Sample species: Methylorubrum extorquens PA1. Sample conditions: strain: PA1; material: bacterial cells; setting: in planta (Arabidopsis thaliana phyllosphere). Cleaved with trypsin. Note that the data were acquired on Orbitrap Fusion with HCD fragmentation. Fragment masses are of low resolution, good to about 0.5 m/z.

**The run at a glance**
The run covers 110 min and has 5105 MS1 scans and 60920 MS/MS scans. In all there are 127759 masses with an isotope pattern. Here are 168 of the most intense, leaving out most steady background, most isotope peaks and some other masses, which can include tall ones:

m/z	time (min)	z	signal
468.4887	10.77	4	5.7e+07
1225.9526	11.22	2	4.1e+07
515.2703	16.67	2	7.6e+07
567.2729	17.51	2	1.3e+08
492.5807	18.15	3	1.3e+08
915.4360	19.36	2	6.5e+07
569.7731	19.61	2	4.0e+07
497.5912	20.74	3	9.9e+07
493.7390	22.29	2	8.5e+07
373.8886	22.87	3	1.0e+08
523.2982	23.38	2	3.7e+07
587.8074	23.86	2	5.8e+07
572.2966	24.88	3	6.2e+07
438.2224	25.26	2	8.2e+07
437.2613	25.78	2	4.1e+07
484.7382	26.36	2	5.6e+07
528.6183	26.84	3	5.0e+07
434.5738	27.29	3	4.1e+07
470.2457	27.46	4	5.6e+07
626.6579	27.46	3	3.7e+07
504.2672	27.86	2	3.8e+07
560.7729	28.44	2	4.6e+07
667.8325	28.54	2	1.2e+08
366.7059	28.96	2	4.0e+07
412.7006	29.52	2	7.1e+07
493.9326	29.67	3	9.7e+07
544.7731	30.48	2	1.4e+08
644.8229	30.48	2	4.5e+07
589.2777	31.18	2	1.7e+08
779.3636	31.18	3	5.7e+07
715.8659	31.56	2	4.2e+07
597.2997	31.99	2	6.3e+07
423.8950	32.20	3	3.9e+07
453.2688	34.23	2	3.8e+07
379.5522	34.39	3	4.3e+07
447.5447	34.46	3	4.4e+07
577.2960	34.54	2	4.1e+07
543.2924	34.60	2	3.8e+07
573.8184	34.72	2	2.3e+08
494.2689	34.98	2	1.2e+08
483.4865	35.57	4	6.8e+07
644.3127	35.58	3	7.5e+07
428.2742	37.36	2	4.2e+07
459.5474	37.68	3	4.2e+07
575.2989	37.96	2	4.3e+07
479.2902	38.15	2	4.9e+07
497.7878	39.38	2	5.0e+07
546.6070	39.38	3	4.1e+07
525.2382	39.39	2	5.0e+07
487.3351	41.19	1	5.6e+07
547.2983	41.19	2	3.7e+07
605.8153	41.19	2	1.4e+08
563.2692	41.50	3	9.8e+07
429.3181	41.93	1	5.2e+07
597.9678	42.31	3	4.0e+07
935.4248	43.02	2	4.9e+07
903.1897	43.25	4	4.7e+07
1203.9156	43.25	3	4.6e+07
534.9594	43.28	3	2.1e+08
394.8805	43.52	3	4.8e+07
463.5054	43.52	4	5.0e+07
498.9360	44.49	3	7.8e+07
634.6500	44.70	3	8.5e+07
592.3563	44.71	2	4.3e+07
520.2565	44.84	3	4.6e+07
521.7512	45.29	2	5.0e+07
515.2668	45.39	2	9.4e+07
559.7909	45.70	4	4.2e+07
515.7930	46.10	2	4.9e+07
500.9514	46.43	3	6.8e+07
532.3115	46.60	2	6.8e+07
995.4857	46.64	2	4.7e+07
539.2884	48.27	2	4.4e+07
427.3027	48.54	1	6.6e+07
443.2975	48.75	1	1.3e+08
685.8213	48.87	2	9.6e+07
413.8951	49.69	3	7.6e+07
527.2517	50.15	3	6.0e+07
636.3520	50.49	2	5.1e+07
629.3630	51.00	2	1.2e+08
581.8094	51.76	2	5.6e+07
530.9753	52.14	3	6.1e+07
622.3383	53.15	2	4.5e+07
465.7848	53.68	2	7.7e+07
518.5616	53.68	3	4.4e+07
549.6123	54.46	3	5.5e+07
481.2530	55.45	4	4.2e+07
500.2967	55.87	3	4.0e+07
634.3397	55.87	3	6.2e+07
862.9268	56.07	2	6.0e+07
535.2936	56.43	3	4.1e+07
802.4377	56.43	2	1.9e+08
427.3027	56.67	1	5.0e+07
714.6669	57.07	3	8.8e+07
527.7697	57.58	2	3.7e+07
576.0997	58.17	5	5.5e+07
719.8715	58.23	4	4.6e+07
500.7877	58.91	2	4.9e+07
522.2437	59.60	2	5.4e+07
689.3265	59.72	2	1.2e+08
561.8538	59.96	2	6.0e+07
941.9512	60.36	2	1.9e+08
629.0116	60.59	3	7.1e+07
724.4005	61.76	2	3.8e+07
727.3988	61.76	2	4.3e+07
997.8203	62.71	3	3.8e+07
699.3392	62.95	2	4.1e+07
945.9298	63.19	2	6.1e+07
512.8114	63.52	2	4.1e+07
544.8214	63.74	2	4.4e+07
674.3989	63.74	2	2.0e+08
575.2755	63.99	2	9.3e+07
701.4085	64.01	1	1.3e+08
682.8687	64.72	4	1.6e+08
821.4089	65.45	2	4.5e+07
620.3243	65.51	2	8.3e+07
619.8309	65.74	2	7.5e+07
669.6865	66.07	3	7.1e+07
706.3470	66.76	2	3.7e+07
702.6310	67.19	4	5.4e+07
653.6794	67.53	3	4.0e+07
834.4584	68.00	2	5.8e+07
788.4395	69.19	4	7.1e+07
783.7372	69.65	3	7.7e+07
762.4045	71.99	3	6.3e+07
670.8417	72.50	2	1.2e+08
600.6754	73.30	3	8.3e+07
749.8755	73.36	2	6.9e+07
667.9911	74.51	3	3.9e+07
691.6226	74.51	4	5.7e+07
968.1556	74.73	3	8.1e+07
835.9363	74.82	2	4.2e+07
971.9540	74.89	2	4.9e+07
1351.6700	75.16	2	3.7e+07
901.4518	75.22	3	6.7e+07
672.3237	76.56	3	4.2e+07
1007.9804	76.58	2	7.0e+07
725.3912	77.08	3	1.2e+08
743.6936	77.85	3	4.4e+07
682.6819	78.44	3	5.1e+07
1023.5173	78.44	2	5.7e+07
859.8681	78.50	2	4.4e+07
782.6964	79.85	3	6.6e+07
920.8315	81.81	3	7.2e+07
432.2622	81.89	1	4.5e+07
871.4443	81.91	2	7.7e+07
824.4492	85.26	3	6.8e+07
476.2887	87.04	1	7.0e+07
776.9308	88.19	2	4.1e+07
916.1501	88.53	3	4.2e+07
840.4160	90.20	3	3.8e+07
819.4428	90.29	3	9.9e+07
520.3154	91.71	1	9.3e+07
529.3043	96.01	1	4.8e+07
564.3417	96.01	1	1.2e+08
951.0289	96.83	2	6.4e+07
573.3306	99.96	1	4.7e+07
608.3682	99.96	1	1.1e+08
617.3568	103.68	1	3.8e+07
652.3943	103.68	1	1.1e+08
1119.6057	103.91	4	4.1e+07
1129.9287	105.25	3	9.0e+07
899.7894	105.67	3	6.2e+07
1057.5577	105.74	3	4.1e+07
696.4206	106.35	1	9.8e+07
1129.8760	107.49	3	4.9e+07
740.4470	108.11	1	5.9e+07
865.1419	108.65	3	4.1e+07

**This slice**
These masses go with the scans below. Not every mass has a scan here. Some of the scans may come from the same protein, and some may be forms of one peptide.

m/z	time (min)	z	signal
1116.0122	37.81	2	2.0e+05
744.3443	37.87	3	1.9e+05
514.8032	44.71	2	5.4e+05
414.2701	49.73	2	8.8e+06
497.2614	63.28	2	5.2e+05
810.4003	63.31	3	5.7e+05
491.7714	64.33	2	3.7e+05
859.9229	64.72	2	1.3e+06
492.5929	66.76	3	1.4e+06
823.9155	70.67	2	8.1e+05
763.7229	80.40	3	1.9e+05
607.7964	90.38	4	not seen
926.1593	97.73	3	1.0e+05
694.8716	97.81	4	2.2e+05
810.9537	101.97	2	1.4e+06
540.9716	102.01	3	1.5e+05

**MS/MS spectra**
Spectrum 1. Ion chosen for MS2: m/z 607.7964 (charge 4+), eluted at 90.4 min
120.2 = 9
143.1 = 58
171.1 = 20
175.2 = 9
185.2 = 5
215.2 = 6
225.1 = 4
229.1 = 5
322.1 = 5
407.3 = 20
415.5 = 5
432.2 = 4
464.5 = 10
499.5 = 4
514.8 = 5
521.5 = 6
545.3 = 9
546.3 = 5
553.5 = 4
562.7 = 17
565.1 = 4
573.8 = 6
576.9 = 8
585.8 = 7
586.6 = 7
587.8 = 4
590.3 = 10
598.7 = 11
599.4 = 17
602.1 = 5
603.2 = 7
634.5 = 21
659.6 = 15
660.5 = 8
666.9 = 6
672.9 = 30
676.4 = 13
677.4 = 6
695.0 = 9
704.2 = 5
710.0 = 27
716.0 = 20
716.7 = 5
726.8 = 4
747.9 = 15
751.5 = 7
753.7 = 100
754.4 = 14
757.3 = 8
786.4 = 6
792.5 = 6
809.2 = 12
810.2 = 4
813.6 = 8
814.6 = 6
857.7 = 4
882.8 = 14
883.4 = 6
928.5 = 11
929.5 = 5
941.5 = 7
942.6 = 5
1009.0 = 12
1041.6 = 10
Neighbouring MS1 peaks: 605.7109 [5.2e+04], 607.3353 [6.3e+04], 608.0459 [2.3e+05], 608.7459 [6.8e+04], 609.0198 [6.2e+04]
Matched peaks: 175.2 y1 +R, 432.2 y3 +QE, 545.3 y4 +L, 676.4 y5 +M, 928.5 y7 +DH, 1041.6 y8 +L, 585.8 y9^2 +E, 659.6 y10^2 +F, 695.0 y11^2 +A, 809.2 y13^2 +DI, 882.8 y14^2 +F, 634.5 y15^3 +H, 672.9 y16^3 +D, 716.0 y17^3 +E, 753.7 y18^3 +I, 171.1 b2 +AV, 464.5 b8^2, 143.1 a2, 120.2 imm(F), 677.4 y5 iso1, 929.5 y7 iso1
Proposed peptide: AVIEDHFDIAFELDHMLQER - 0.99
Protein: UTP--glucose-1-phosphate uridylyltransferase (galU, A0A2N9AP30, Methylorubrum extorquens)

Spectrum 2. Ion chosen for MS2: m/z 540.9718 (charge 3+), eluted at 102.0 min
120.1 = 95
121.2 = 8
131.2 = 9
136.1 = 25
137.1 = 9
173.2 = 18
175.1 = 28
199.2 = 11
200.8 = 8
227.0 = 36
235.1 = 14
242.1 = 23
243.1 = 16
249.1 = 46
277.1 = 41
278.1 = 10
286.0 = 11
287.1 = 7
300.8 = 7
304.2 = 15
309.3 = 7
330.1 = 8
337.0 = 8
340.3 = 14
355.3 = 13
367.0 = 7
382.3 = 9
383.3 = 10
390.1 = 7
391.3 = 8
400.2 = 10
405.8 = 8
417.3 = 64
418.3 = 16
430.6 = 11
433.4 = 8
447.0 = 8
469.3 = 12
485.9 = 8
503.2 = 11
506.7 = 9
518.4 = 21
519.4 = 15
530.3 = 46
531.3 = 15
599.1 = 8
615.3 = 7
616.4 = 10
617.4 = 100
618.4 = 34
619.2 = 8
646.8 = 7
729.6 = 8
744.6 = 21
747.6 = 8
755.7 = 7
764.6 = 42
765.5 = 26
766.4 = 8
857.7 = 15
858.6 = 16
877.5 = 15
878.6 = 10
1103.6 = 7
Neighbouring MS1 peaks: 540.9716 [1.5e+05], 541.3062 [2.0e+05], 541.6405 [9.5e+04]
Matched peaks: 175.1 y1 +R, 304.2 y2 +E, 417.3 y3 +L, 530.3 y4 +I, 617.4 y5 +S, 309.3 y5^2, 764.6 y6 +F, 877.5 y7 +I, 1103.6 y9 +PE, 616.4 y10^2 +Q, 729.6 y12^2 +IL, 277.1 b2 +YI, 390.1 b3 +L, 518.4 b4 +Q, 615.3 b5 +P, 744.6 b6 +E, 857.7 b7 +I, 503.2 b8^2 +F, 400.2 y3-NH3, 249.1 a2, 120.1 imm(F), 136.1 imm(Y), 418.3 y3 iso1, 531.3 y4 iso1, 618.4 y5 iso1, 765.5 y6 iso1, 878.6 y7 iso1
Proposed peptide: YILQPEIFSILER - 0.99
Protein: UTP--glucose-1-phosphate uridylyltransferase (galU, A0A2N9AP30, Methylorubrum extorquens)

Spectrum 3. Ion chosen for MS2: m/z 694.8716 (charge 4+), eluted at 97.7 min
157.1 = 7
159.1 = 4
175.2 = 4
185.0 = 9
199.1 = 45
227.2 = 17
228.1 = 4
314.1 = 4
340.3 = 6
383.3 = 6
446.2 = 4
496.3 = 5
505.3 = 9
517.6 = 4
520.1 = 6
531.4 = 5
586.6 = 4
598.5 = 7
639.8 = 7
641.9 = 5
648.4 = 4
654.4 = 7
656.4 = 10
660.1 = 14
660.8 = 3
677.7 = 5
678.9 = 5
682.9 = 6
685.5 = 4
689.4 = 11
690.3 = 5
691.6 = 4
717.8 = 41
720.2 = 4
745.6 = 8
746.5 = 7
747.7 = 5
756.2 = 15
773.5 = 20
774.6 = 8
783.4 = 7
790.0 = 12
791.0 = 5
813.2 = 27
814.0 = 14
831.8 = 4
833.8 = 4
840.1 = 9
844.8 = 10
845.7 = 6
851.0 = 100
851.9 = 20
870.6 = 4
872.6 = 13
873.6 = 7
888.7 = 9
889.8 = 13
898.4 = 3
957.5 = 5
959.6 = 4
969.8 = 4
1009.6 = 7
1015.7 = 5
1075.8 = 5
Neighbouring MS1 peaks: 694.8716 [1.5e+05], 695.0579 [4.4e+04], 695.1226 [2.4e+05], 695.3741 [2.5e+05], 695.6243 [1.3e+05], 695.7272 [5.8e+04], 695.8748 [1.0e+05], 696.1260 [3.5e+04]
Matched peaks: 175.2 y1 +R, 531.4 y5, 660.1 y6 +E, 773.5 y7 +I, 872.6 y8 +V, 1009.6 y9 +H, 505.3 y9^2, 717.8 y19^3, 813.2 y22^3 +ATD, 851.0 y23^3 +L, 888.7 y24^3 +I, 227.2 b2 +LI, 340.3 b3 +L, 691.6 b13^2, 157.1 y1-H2O, 689.4 y12-H2O^2, 199.1 a2, 844.8 b23^3 or y23-H2O^3, 159.1 imm(W), 774.6 y7 iso1, 873.6 y8 iso1
Proposed peptide: LILATDPDREGEAISWHVIEALTAR - 0.99
Protein: DNA topoisomerase 1 (TopA, A0A2N9ANU1, Methylorubrum extorquens)

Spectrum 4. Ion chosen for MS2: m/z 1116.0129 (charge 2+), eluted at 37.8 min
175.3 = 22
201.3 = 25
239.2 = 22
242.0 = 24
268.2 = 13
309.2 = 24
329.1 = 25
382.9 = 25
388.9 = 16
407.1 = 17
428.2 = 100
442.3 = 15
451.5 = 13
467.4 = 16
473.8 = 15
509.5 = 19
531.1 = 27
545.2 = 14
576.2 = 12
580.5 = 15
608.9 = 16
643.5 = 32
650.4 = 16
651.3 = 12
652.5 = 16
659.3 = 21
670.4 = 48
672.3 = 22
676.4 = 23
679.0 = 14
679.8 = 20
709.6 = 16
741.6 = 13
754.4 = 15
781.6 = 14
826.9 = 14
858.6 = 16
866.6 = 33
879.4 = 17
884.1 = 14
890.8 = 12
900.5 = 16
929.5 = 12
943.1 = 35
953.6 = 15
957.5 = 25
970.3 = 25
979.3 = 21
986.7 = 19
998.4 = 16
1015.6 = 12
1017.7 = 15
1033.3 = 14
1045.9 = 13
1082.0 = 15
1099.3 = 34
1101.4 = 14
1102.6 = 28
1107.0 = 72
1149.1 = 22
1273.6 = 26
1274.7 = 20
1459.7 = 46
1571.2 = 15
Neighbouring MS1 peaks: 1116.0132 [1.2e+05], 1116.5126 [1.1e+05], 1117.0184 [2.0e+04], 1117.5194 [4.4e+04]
Matched peaks: 175.3 y1 +R, 428.2 y4 +PGV, 670.4 y7 +GGQ, 957.5 y10 +SAE, 1101.4 y12 +GS, 608.9 y13^2 +D, 1273.6 y14 +G, 1459.7 y16 +GE, 242.0 b2 +QL, 329.1 b3 +S, 643.5 b7, 1015.6 b11, 652.5 y7-H2O, 943.1 y21-H2O^2, 754.4 b8-H2O, 998.4 b11-NH3, 1107.0 parent-H2O^2, 1274.7 y14 iso1
Proposed peptide: QLSASGVEGEGDGSSAEGGQPGVR - 0.90
Protein: DNA topoisomerase 1 (TopA, A0A2N9ANU1, Methylorubrum extorquens)

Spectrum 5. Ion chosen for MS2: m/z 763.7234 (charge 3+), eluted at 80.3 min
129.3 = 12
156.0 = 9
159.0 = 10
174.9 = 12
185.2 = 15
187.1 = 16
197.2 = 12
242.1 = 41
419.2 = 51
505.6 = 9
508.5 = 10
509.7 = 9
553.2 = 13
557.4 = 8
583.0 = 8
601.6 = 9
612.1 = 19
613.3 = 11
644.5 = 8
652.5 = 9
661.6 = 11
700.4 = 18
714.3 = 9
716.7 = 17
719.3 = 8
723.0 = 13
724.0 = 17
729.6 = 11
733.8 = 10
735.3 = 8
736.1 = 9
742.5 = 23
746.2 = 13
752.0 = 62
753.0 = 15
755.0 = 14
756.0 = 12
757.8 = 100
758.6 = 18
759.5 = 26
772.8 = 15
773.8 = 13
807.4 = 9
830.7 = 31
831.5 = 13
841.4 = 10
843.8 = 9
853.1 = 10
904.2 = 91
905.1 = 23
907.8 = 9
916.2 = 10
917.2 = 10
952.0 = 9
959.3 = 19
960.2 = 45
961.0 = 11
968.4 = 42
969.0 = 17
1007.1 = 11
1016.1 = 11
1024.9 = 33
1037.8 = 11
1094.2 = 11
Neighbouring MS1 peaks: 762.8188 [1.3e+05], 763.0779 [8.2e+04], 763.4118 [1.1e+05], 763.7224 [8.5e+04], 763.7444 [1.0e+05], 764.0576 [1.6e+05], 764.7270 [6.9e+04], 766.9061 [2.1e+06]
Matched peaks: 174.9 y1 +R, 419.2 y3 +PF, 772.8 y13^2, 830.7 y14^2 +D, 904.2 y15^2 +F, 968.4 y16^2 +Q, 1024.9 y17^2 +I, 242.1 b3 +AAV, 841.4 b8-NH3, 716.7 y12^2 or y18^3
Proposed peptide: AAVIQFDIERPSGEIEDPFR - 0.99
Protein: histidine kinase (KEC54_07005, A0AAX3WM78, Methylorubrum extorquens)

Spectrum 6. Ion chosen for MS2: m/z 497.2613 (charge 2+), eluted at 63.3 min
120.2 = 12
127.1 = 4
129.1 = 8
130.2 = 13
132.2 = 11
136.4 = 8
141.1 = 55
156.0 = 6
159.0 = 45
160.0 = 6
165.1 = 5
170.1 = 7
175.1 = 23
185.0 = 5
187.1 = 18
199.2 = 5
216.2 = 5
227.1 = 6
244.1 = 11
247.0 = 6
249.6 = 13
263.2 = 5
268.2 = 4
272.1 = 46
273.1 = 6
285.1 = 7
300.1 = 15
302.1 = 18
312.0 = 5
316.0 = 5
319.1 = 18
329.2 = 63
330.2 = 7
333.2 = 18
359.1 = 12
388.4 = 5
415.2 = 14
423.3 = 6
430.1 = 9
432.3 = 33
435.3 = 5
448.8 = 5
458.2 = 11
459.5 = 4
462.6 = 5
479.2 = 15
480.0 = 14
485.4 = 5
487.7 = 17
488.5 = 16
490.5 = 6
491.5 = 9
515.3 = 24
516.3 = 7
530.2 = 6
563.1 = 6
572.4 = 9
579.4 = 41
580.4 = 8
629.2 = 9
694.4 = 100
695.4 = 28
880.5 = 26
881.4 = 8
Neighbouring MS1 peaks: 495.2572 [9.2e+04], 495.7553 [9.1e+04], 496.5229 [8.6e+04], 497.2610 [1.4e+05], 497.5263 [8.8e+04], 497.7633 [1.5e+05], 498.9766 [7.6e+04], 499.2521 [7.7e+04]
Matched peaks: 175.1 y1 +R, 333.2 y3 +GT, 432.3 y4 +V, 579.4 y5 +F, 694.4 y6 +D, 880.5 y7 +W, 300.1 b2 +IW, 415.2 b3 +D, 272.1 a2, 120.2 imm(F), 159.0 imm(W), 580.4 y5 iso1, 695.4 y6 iso1, 881.4 y7 iso1
Proposed peptide: IWDFVGTR - 0.99
Protein: histidine kinase (KEC54_07005, A0AAX3WM78, Methylorubrum extorquens)

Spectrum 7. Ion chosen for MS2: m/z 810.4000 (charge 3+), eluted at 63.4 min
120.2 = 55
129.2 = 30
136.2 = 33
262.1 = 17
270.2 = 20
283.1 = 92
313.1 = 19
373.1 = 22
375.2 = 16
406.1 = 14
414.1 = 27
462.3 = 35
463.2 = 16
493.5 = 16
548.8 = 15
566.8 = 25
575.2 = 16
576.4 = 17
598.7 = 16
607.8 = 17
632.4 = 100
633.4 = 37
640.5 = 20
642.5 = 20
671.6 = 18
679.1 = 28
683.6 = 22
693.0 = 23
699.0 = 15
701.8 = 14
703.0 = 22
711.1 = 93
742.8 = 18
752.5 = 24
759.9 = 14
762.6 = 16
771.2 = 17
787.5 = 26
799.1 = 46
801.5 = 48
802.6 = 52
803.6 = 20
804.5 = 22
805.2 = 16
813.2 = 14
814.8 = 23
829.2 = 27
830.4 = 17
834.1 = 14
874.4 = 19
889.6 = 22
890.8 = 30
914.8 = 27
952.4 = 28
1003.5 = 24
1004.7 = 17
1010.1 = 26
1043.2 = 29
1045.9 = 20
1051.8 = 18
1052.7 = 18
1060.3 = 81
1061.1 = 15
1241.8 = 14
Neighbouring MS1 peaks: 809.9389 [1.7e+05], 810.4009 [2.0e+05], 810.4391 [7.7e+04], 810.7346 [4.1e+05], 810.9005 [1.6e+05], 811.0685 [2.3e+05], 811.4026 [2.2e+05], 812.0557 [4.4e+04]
Matched peaks: 262.1 y2 +SR, 375.2 y3 +I, 462.3 y4 +S, 575.2 y5 +L, 632.4 y6 +G, 802.6 y8 +GL, 889.6 y9 +S, 1003.5 y10 +N, 874.4 y17^2, 952.4 y18^2 +R, 1060.3 y20^2 +TD, 771.2 b13^2, 814.8 b14^2 +S, 834.1 b15-H2O^2, 283.1 a2, 804.5 parent-H2O^3, 120.2 imm(F), 136.2 imm(Y), 633.4 y6 iso1, 803.6 y8 iso1, 1004.7 y10 iso1
Proposed peptide: FYTDRPEQGFGQNSGLGLSISR - 0.99
Protein: histidine kinase (KEC54_07005, A0AAX3WM78, Methylorubrum extorquens)

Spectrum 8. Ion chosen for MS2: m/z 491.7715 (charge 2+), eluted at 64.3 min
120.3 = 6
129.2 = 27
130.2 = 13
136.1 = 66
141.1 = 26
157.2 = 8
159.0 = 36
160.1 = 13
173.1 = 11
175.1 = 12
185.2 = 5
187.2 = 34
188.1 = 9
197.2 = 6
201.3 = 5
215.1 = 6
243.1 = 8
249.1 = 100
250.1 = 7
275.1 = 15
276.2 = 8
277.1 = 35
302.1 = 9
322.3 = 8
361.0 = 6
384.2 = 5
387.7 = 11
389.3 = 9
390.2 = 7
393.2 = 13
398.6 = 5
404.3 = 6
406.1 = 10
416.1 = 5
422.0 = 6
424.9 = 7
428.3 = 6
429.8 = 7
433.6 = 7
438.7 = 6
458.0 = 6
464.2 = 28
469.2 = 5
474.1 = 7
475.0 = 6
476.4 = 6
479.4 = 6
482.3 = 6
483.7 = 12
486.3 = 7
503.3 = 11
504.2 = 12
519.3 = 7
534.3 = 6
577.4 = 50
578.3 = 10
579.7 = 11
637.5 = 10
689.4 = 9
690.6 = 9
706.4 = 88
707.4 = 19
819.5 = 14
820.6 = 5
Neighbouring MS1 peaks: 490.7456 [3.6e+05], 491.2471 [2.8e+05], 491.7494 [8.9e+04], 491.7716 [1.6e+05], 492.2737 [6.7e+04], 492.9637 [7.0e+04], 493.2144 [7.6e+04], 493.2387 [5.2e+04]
Matched peaks: 175.1 y1 +R, 322.3 y2 +F, 393.2 y3 +A, 464.2 y4 +A, 577.4 y5 +L, 706.4 y6 +E, 819.5 y7 +L, 277.1 b2 +YL, 406.1 b3 +E, 519.3 b4 +L, 157.2 y1-H2O, 689.4 y6-NH3, 249.1 a2, 578.3 y5 iso1, 707.4 y6 iso1, 820.6 y7 iso1
Proposed peptide: YLELAAFR - 0.99
Protein: histidine kinase (KEC54_22770, A0AAX3WCC5, Methylorubrum extorquens)

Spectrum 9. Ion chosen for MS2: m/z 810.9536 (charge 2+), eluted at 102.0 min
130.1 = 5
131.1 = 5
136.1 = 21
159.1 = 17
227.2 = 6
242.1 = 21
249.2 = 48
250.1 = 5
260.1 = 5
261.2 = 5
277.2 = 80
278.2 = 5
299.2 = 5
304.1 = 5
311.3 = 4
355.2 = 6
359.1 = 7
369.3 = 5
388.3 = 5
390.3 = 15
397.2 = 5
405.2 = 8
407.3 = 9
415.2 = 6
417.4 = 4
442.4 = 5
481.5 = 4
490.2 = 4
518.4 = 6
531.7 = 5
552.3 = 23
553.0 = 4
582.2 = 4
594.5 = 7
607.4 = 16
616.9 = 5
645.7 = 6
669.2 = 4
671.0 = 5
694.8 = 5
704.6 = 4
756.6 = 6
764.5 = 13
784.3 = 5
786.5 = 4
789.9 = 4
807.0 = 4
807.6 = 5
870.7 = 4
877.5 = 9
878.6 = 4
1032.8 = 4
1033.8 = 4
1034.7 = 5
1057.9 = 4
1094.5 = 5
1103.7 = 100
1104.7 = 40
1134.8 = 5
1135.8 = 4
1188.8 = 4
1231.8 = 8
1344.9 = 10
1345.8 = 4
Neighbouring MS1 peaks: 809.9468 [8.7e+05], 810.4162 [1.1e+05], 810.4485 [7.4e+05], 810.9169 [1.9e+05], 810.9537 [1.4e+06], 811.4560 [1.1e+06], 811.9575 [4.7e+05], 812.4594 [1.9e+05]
The same neutral mass as scan 2, in a different charge state and at about the same time. Shared peaks include scan 2's b2, b3, b4, y2, y3, y6, y7 and y9.
Matched peaks: 304.1 y2 +ER, 417.4 y3 +L, 764.5 y6 +FSI, 877.5 y7 +I, 1103.7 y9 +PE, 552.3 y9^2, 1231.8 y10 +Q, 1344.9 y11 +L, 277.2 b2 +YI, 390.3 b3 +L, 518.4 b4 +Q, 607.4 y10-H2O^2, 249.2 a2, 878.6 y7 iso1, 1104.7 y9 iso1, 1345.8 y11 iso1
Proposed peptide: YILQPEIFSILER - 0.99
Protein: UTP--glucose-1-phosphate uridylyltransferase (galU, A0A2N9AP30, Methylorubrum extorquens)

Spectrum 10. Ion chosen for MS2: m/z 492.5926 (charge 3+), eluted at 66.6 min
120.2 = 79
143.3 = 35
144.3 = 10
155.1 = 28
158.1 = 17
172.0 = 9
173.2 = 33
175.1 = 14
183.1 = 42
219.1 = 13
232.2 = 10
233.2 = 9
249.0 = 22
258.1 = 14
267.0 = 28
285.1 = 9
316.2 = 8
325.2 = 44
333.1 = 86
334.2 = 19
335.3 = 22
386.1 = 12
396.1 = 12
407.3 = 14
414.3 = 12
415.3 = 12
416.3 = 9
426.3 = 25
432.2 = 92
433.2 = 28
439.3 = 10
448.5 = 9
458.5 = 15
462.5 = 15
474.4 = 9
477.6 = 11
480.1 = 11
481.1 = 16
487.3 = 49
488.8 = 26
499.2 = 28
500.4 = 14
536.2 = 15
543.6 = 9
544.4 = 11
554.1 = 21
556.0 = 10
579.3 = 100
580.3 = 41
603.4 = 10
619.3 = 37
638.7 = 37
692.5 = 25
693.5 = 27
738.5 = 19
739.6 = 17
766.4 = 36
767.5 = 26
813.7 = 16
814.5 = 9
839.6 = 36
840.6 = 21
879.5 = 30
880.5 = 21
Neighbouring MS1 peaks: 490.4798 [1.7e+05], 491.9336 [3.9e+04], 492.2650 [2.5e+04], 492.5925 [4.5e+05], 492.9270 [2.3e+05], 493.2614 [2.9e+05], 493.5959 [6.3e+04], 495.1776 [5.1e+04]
Matched peaks: 175.1 y1 +R, 232.2 y2 +G, 333.1 y3 +T, 432.2 y4 +V, 579.3 y5 +F, 692.5 y6 +I, 839.6 y7 +F, 488.8 y8^2 +H, 638.7 y11^2 +GIE, 258.1 b3 +EAG, 316.2 y3-NH3, 414.3 y4-H2O, 183.1 b2-H2O, 173.2 a2, 120.2 imm(F), 433.2 y4 iso1, 580.3 y5 iso1, 840.6 y7 iso1
Proposed peptide: EAGIEHFIFVTGR - 0.99
Protein: UTP--glucose-1-phosphate uridylyltransferase (galU, A0A2N9AP30, Methylorubrum extorquens)

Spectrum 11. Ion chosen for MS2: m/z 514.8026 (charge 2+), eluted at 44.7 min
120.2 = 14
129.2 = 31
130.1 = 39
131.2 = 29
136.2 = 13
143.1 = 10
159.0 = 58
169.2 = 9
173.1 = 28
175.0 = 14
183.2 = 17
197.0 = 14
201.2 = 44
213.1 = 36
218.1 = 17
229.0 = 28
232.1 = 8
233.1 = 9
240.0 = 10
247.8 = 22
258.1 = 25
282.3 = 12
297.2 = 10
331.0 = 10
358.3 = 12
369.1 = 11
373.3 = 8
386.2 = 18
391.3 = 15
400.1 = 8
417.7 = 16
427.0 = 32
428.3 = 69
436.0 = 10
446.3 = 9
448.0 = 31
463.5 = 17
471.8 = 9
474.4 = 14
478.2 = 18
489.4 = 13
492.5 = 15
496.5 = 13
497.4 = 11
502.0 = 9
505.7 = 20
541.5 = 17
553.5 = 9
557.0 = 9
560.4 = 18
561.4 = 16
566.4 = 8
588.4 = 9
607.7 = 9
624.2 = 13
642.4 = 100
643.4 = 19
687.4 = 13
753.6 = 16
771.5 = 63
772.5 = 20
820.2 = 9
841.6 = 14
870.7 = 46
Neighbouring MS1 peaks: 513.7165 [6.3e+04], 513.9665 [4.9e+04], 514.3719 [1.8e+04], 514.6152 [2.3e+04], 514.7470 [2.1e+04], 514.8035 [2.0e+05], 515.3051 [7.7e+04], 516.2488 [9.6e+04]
Matched peaks: 218.1 y2 +AK, 428.3 y4 +PL, 541.5 y5 +L, 642.4 y6 +T, 771.5 y7 +E, 870.7 y8 +V, 436.0 y8^2, 159.0 b2 +SA, 258.1 b3 +V, 129.2 y1-H2O, 240.0 b3-H2O, 369.1 b4-H2O, 505.7 parent-H2O^2, 643.4 y6 iso1, 772.5 y7 iso1
Proposed peptide: SAVETLPLAK - 0.99
Protein: histidine kinase (KEC54_07005, A0AAX3WM78, Methylorubrum extorquens)

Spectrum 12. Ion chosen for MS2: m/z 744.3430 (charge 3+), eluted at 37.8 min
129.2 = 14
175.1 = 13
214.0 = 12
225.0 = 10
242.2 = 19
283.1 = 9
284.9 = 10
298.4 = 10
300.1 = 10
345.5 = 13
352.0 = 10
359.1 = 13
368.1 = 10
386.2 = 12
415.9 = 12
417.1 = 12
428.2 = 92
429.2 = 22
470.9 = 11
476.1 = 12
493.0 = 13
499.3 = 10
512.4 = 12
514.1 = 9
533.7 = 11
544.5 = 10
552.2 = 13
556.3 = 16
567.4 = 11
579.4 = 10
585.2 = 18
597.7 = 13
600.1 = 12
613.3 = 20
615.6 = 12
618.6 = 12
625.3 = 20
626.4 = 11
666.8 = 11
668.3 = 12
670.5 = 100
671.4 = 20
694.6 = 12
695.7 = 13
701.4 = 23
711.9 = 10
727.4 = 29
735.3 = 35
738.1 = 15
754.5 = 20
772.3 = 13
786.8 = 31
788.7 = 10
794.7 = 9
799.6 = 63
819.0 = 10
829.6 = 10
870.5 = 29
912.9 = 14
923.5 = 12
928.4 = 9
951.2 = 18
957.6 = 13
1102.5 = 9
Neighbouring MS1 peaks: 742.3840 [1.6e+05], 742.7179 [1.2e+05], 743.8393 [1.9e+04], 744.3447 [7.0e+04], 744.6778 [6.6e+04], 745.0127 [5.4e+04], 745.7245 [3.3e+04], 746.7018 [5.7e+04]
The same neutral mass as scan 4, at another charge and at about the same time. The peaks in common include scan 4's b2, y1, y4, y7 and y10.
Matched peaks: 175.1 y1 +R, 428.2 y4 +PGV, 556.3 y5 +Q, 613.3 y6 +G, 670.5 y7 +G, 799.6 y8 +E, 870.5 y9 +A, 957.6 y10 +S, 242.2 b2 +QL, 772.3 b8, 951.2 b21^2, 625.3 b7-H2O, 829.6 b9 or b19-H2O^2, 429.2 y4 iso1, 671.4 y7 iso1
Proposed peptide: QLSASGVEGEGDGSSAEGGQPGVR - 0.99
Protein: DNA topoisomerase 1 (TopA, A0A2N9ANU1, Methylorubrum extorquens)

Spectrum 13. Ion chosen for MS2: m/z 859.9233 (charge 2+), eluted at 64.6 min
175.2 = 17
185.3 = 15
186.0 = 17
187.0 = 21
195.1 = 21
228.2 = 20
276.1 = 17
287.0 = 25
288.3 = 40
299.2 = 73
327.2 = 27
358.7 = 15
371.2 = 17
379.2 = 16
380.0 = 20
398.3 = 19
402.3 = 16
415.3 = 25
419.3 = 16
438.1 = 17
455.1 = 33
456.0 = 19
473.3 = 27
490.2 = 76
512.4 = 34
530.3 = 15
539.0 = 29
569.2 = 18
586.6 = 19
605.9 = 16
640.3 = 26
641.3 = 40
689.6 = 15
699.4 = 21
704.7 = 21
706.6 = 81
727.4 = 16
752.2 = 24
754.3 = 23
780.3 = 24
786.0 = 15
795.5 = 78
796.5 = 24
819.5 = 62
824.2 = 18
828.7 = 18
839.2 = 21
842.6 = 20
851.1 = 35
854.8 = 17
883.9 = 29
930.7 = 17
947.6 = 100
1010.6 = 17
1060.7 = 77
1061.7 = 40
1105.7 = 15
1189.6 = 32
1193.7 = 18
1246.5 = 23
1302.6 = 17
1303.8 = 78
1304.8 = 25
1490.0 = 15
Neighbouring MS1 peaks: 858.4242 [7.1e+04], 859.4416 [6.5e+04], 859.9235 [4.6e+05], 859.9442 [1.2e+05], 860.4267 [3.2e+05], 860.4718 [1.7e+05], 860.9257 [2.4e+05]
Matched peaks: 175.2 y1 +R, 419.3 y3 +MI, 490.2 y4 +A, 706.6 y6 +TD, 819.5 y7 +L, 947.6 y8 +Q, 1060.7 y9 +I, 1189.6 y10 +E, 1246.5 y11 +G, 1303.8 y12 +G, 187.0 b2 +GE, 473.3 b6, 530.3 b7 +G, 402.3 y3-NH3, 930.7 y8-NH3, 327.2 b4-H2O, 398.3 b5-H2O, 455.1 b6-H2O, 512.4 b7-H2O, 641.3 b8-H2O, 754.3 b9-H2O, 288.3 y2 or b3, 851.1 parent-H2O^2, 1061.7 y9 iso1, 1304.8 y12 iso1
Proposed peptide: GETGAGGEIQLTDAMIR - 0.99
Protein: UTP--glucose-1-phosphate uridylyltransferase (galU, A0A2N9AP30, Methylorubrum extorquens)

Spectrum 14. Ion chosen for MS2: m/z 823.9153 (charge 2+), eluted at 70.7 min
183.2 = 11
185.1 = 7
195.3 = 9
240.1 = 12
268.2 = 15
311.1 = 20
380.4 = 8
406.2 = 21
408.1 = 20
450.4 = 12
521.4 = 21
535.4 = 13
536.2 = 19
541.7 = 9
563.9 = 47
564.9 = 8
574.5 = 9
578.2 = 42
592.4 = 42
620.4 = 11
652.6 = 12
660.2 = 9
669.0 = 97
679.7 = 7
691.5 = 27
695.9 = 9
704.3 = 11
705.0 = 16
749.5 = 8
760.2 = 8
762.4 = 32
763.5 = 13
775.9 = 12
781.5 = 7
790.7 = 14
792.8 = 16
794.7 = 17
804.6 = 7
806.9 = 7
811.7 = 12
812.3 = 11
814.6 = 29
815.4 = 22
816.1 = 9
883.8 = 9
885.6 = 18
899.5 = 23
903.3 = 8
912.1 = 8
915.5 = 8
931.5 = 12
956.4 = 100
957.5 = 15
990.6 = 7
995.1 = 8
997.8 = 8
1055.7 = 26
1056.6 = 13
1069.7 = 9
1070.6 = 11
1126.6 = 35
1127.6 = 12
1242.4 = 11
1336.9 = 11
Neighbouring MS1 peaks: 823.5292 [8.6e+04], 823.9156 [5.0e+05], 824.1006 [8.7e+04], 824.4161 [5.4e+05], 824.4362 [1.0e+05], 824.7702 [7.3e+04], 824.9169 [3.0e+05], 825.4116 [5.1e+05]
Matched peaks: 406.2 y3 +C[Carbamidomethyl]AR, 592.4 y4 +W, 762.4 y6 +AV, 899.5 y7 +H, 450.4 y7^2, 956.4 y8 +G, 1069.7 y9 +L, 535.4 y9^2, 1126.6 y10 +G, 563.9 y10^2, 620.4 y11^2 +L, 1336.9 y12 +P, 669.0 y12^2, 240.1 b2 +[Gln->pyro-Glu]-QQ, 311.1 b3 +A, 408.1 b4 +P, 521.4 b5 +L, 578.2 b6 +G, 885.6 b9 +LGH, 1055.7 b11 +AV, 574.5 y4-H2O, 380.4 a4, 691.5 y5 or b7, 763.5 y6 iso1, 957.5 y8 iso1, 1056.6 b11 iso1, 1127.6 y10 iso1
Proposed peptide: [Gln->pyro-Glu]-QQAPLGLGHAVWC[Carbamidomethyl]AR - 0.99
Protein: UTP--glucose-1-phosphate uridylyltransferase (galU, A0A2N9AP30, Methylorubrum extorquens)

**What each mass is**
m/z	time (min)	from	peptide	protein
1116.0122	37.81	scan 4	QLSASGVEGEGDGSSAEGGQPGVR	TopA
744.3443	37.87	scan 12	QLSASGVEGEGDGSSAEGGQPGVR	TopA
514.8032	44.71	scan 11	SAVETLPLAK	histidine kinase (A0AAX3WM78)
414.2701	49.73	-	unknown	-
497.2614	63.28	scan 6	IWDFVGTR	histidine kinase (A0AAX3WM78)
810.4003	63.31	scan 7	FYTDRPEQGFGQNSGLGLSISR	histidine kinase (A0AAX3WM78)
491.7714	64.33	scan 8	YLELAAFR	histidine kinase (A0AAX3WCC5)
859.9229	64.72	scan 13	GETGAGGEIQLTDAMIR	galU
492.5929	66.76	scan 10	EAGIEHFIFVTGR	galU
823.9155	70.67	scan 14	[Gln->pyro-Glu]-QQAPLGLGHAVWC[Carbamidomethyl]AR	galU
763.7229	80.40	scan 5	AAVIQFDIERPSGEIEDPFR	histidine kinase (A0AAX3WM78)
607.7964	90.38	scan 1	AVIEDHFDIAFELDHMLQER	galU
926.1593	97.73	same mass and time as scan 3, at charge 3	LILATDPDREGEAISWHVIEALTAR	TopA
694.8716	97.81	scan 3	LILATDPDREGEAISWHVIEALTAR	TopA
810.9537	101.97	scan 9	YILQPEIFSILER	galU
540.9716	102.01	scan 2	YILQPEIFSILER	galU

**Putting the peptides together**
- Scans 1, 2, 9, 10, 13 and 14: 5 peptides of UTP--glucose-1-phosphate uridylyltransferase (galU, A0A2N9AP30, Methylorubrum extorquens). These scans cover residues 52-64, 67-86, 110-124 and 210-239 of its 293 residues.
- Scans 3, 4 and 12: 2 peptides of DNA topoisomerase 1 (TopA, A0A2N9ANU1, Methylorubrum extorquens). These scans cover residues 75-99 and 636-659 of its 910 residues.
- Scans 5, 6, 7 and 11: 4 peptides of histidine kinase (KEC54_07005, A0AAX3WM78, Methylorubrum extorquens). These scans cover residues 199-206, 387-396, 461-480 and 543-564 of its 616 residues.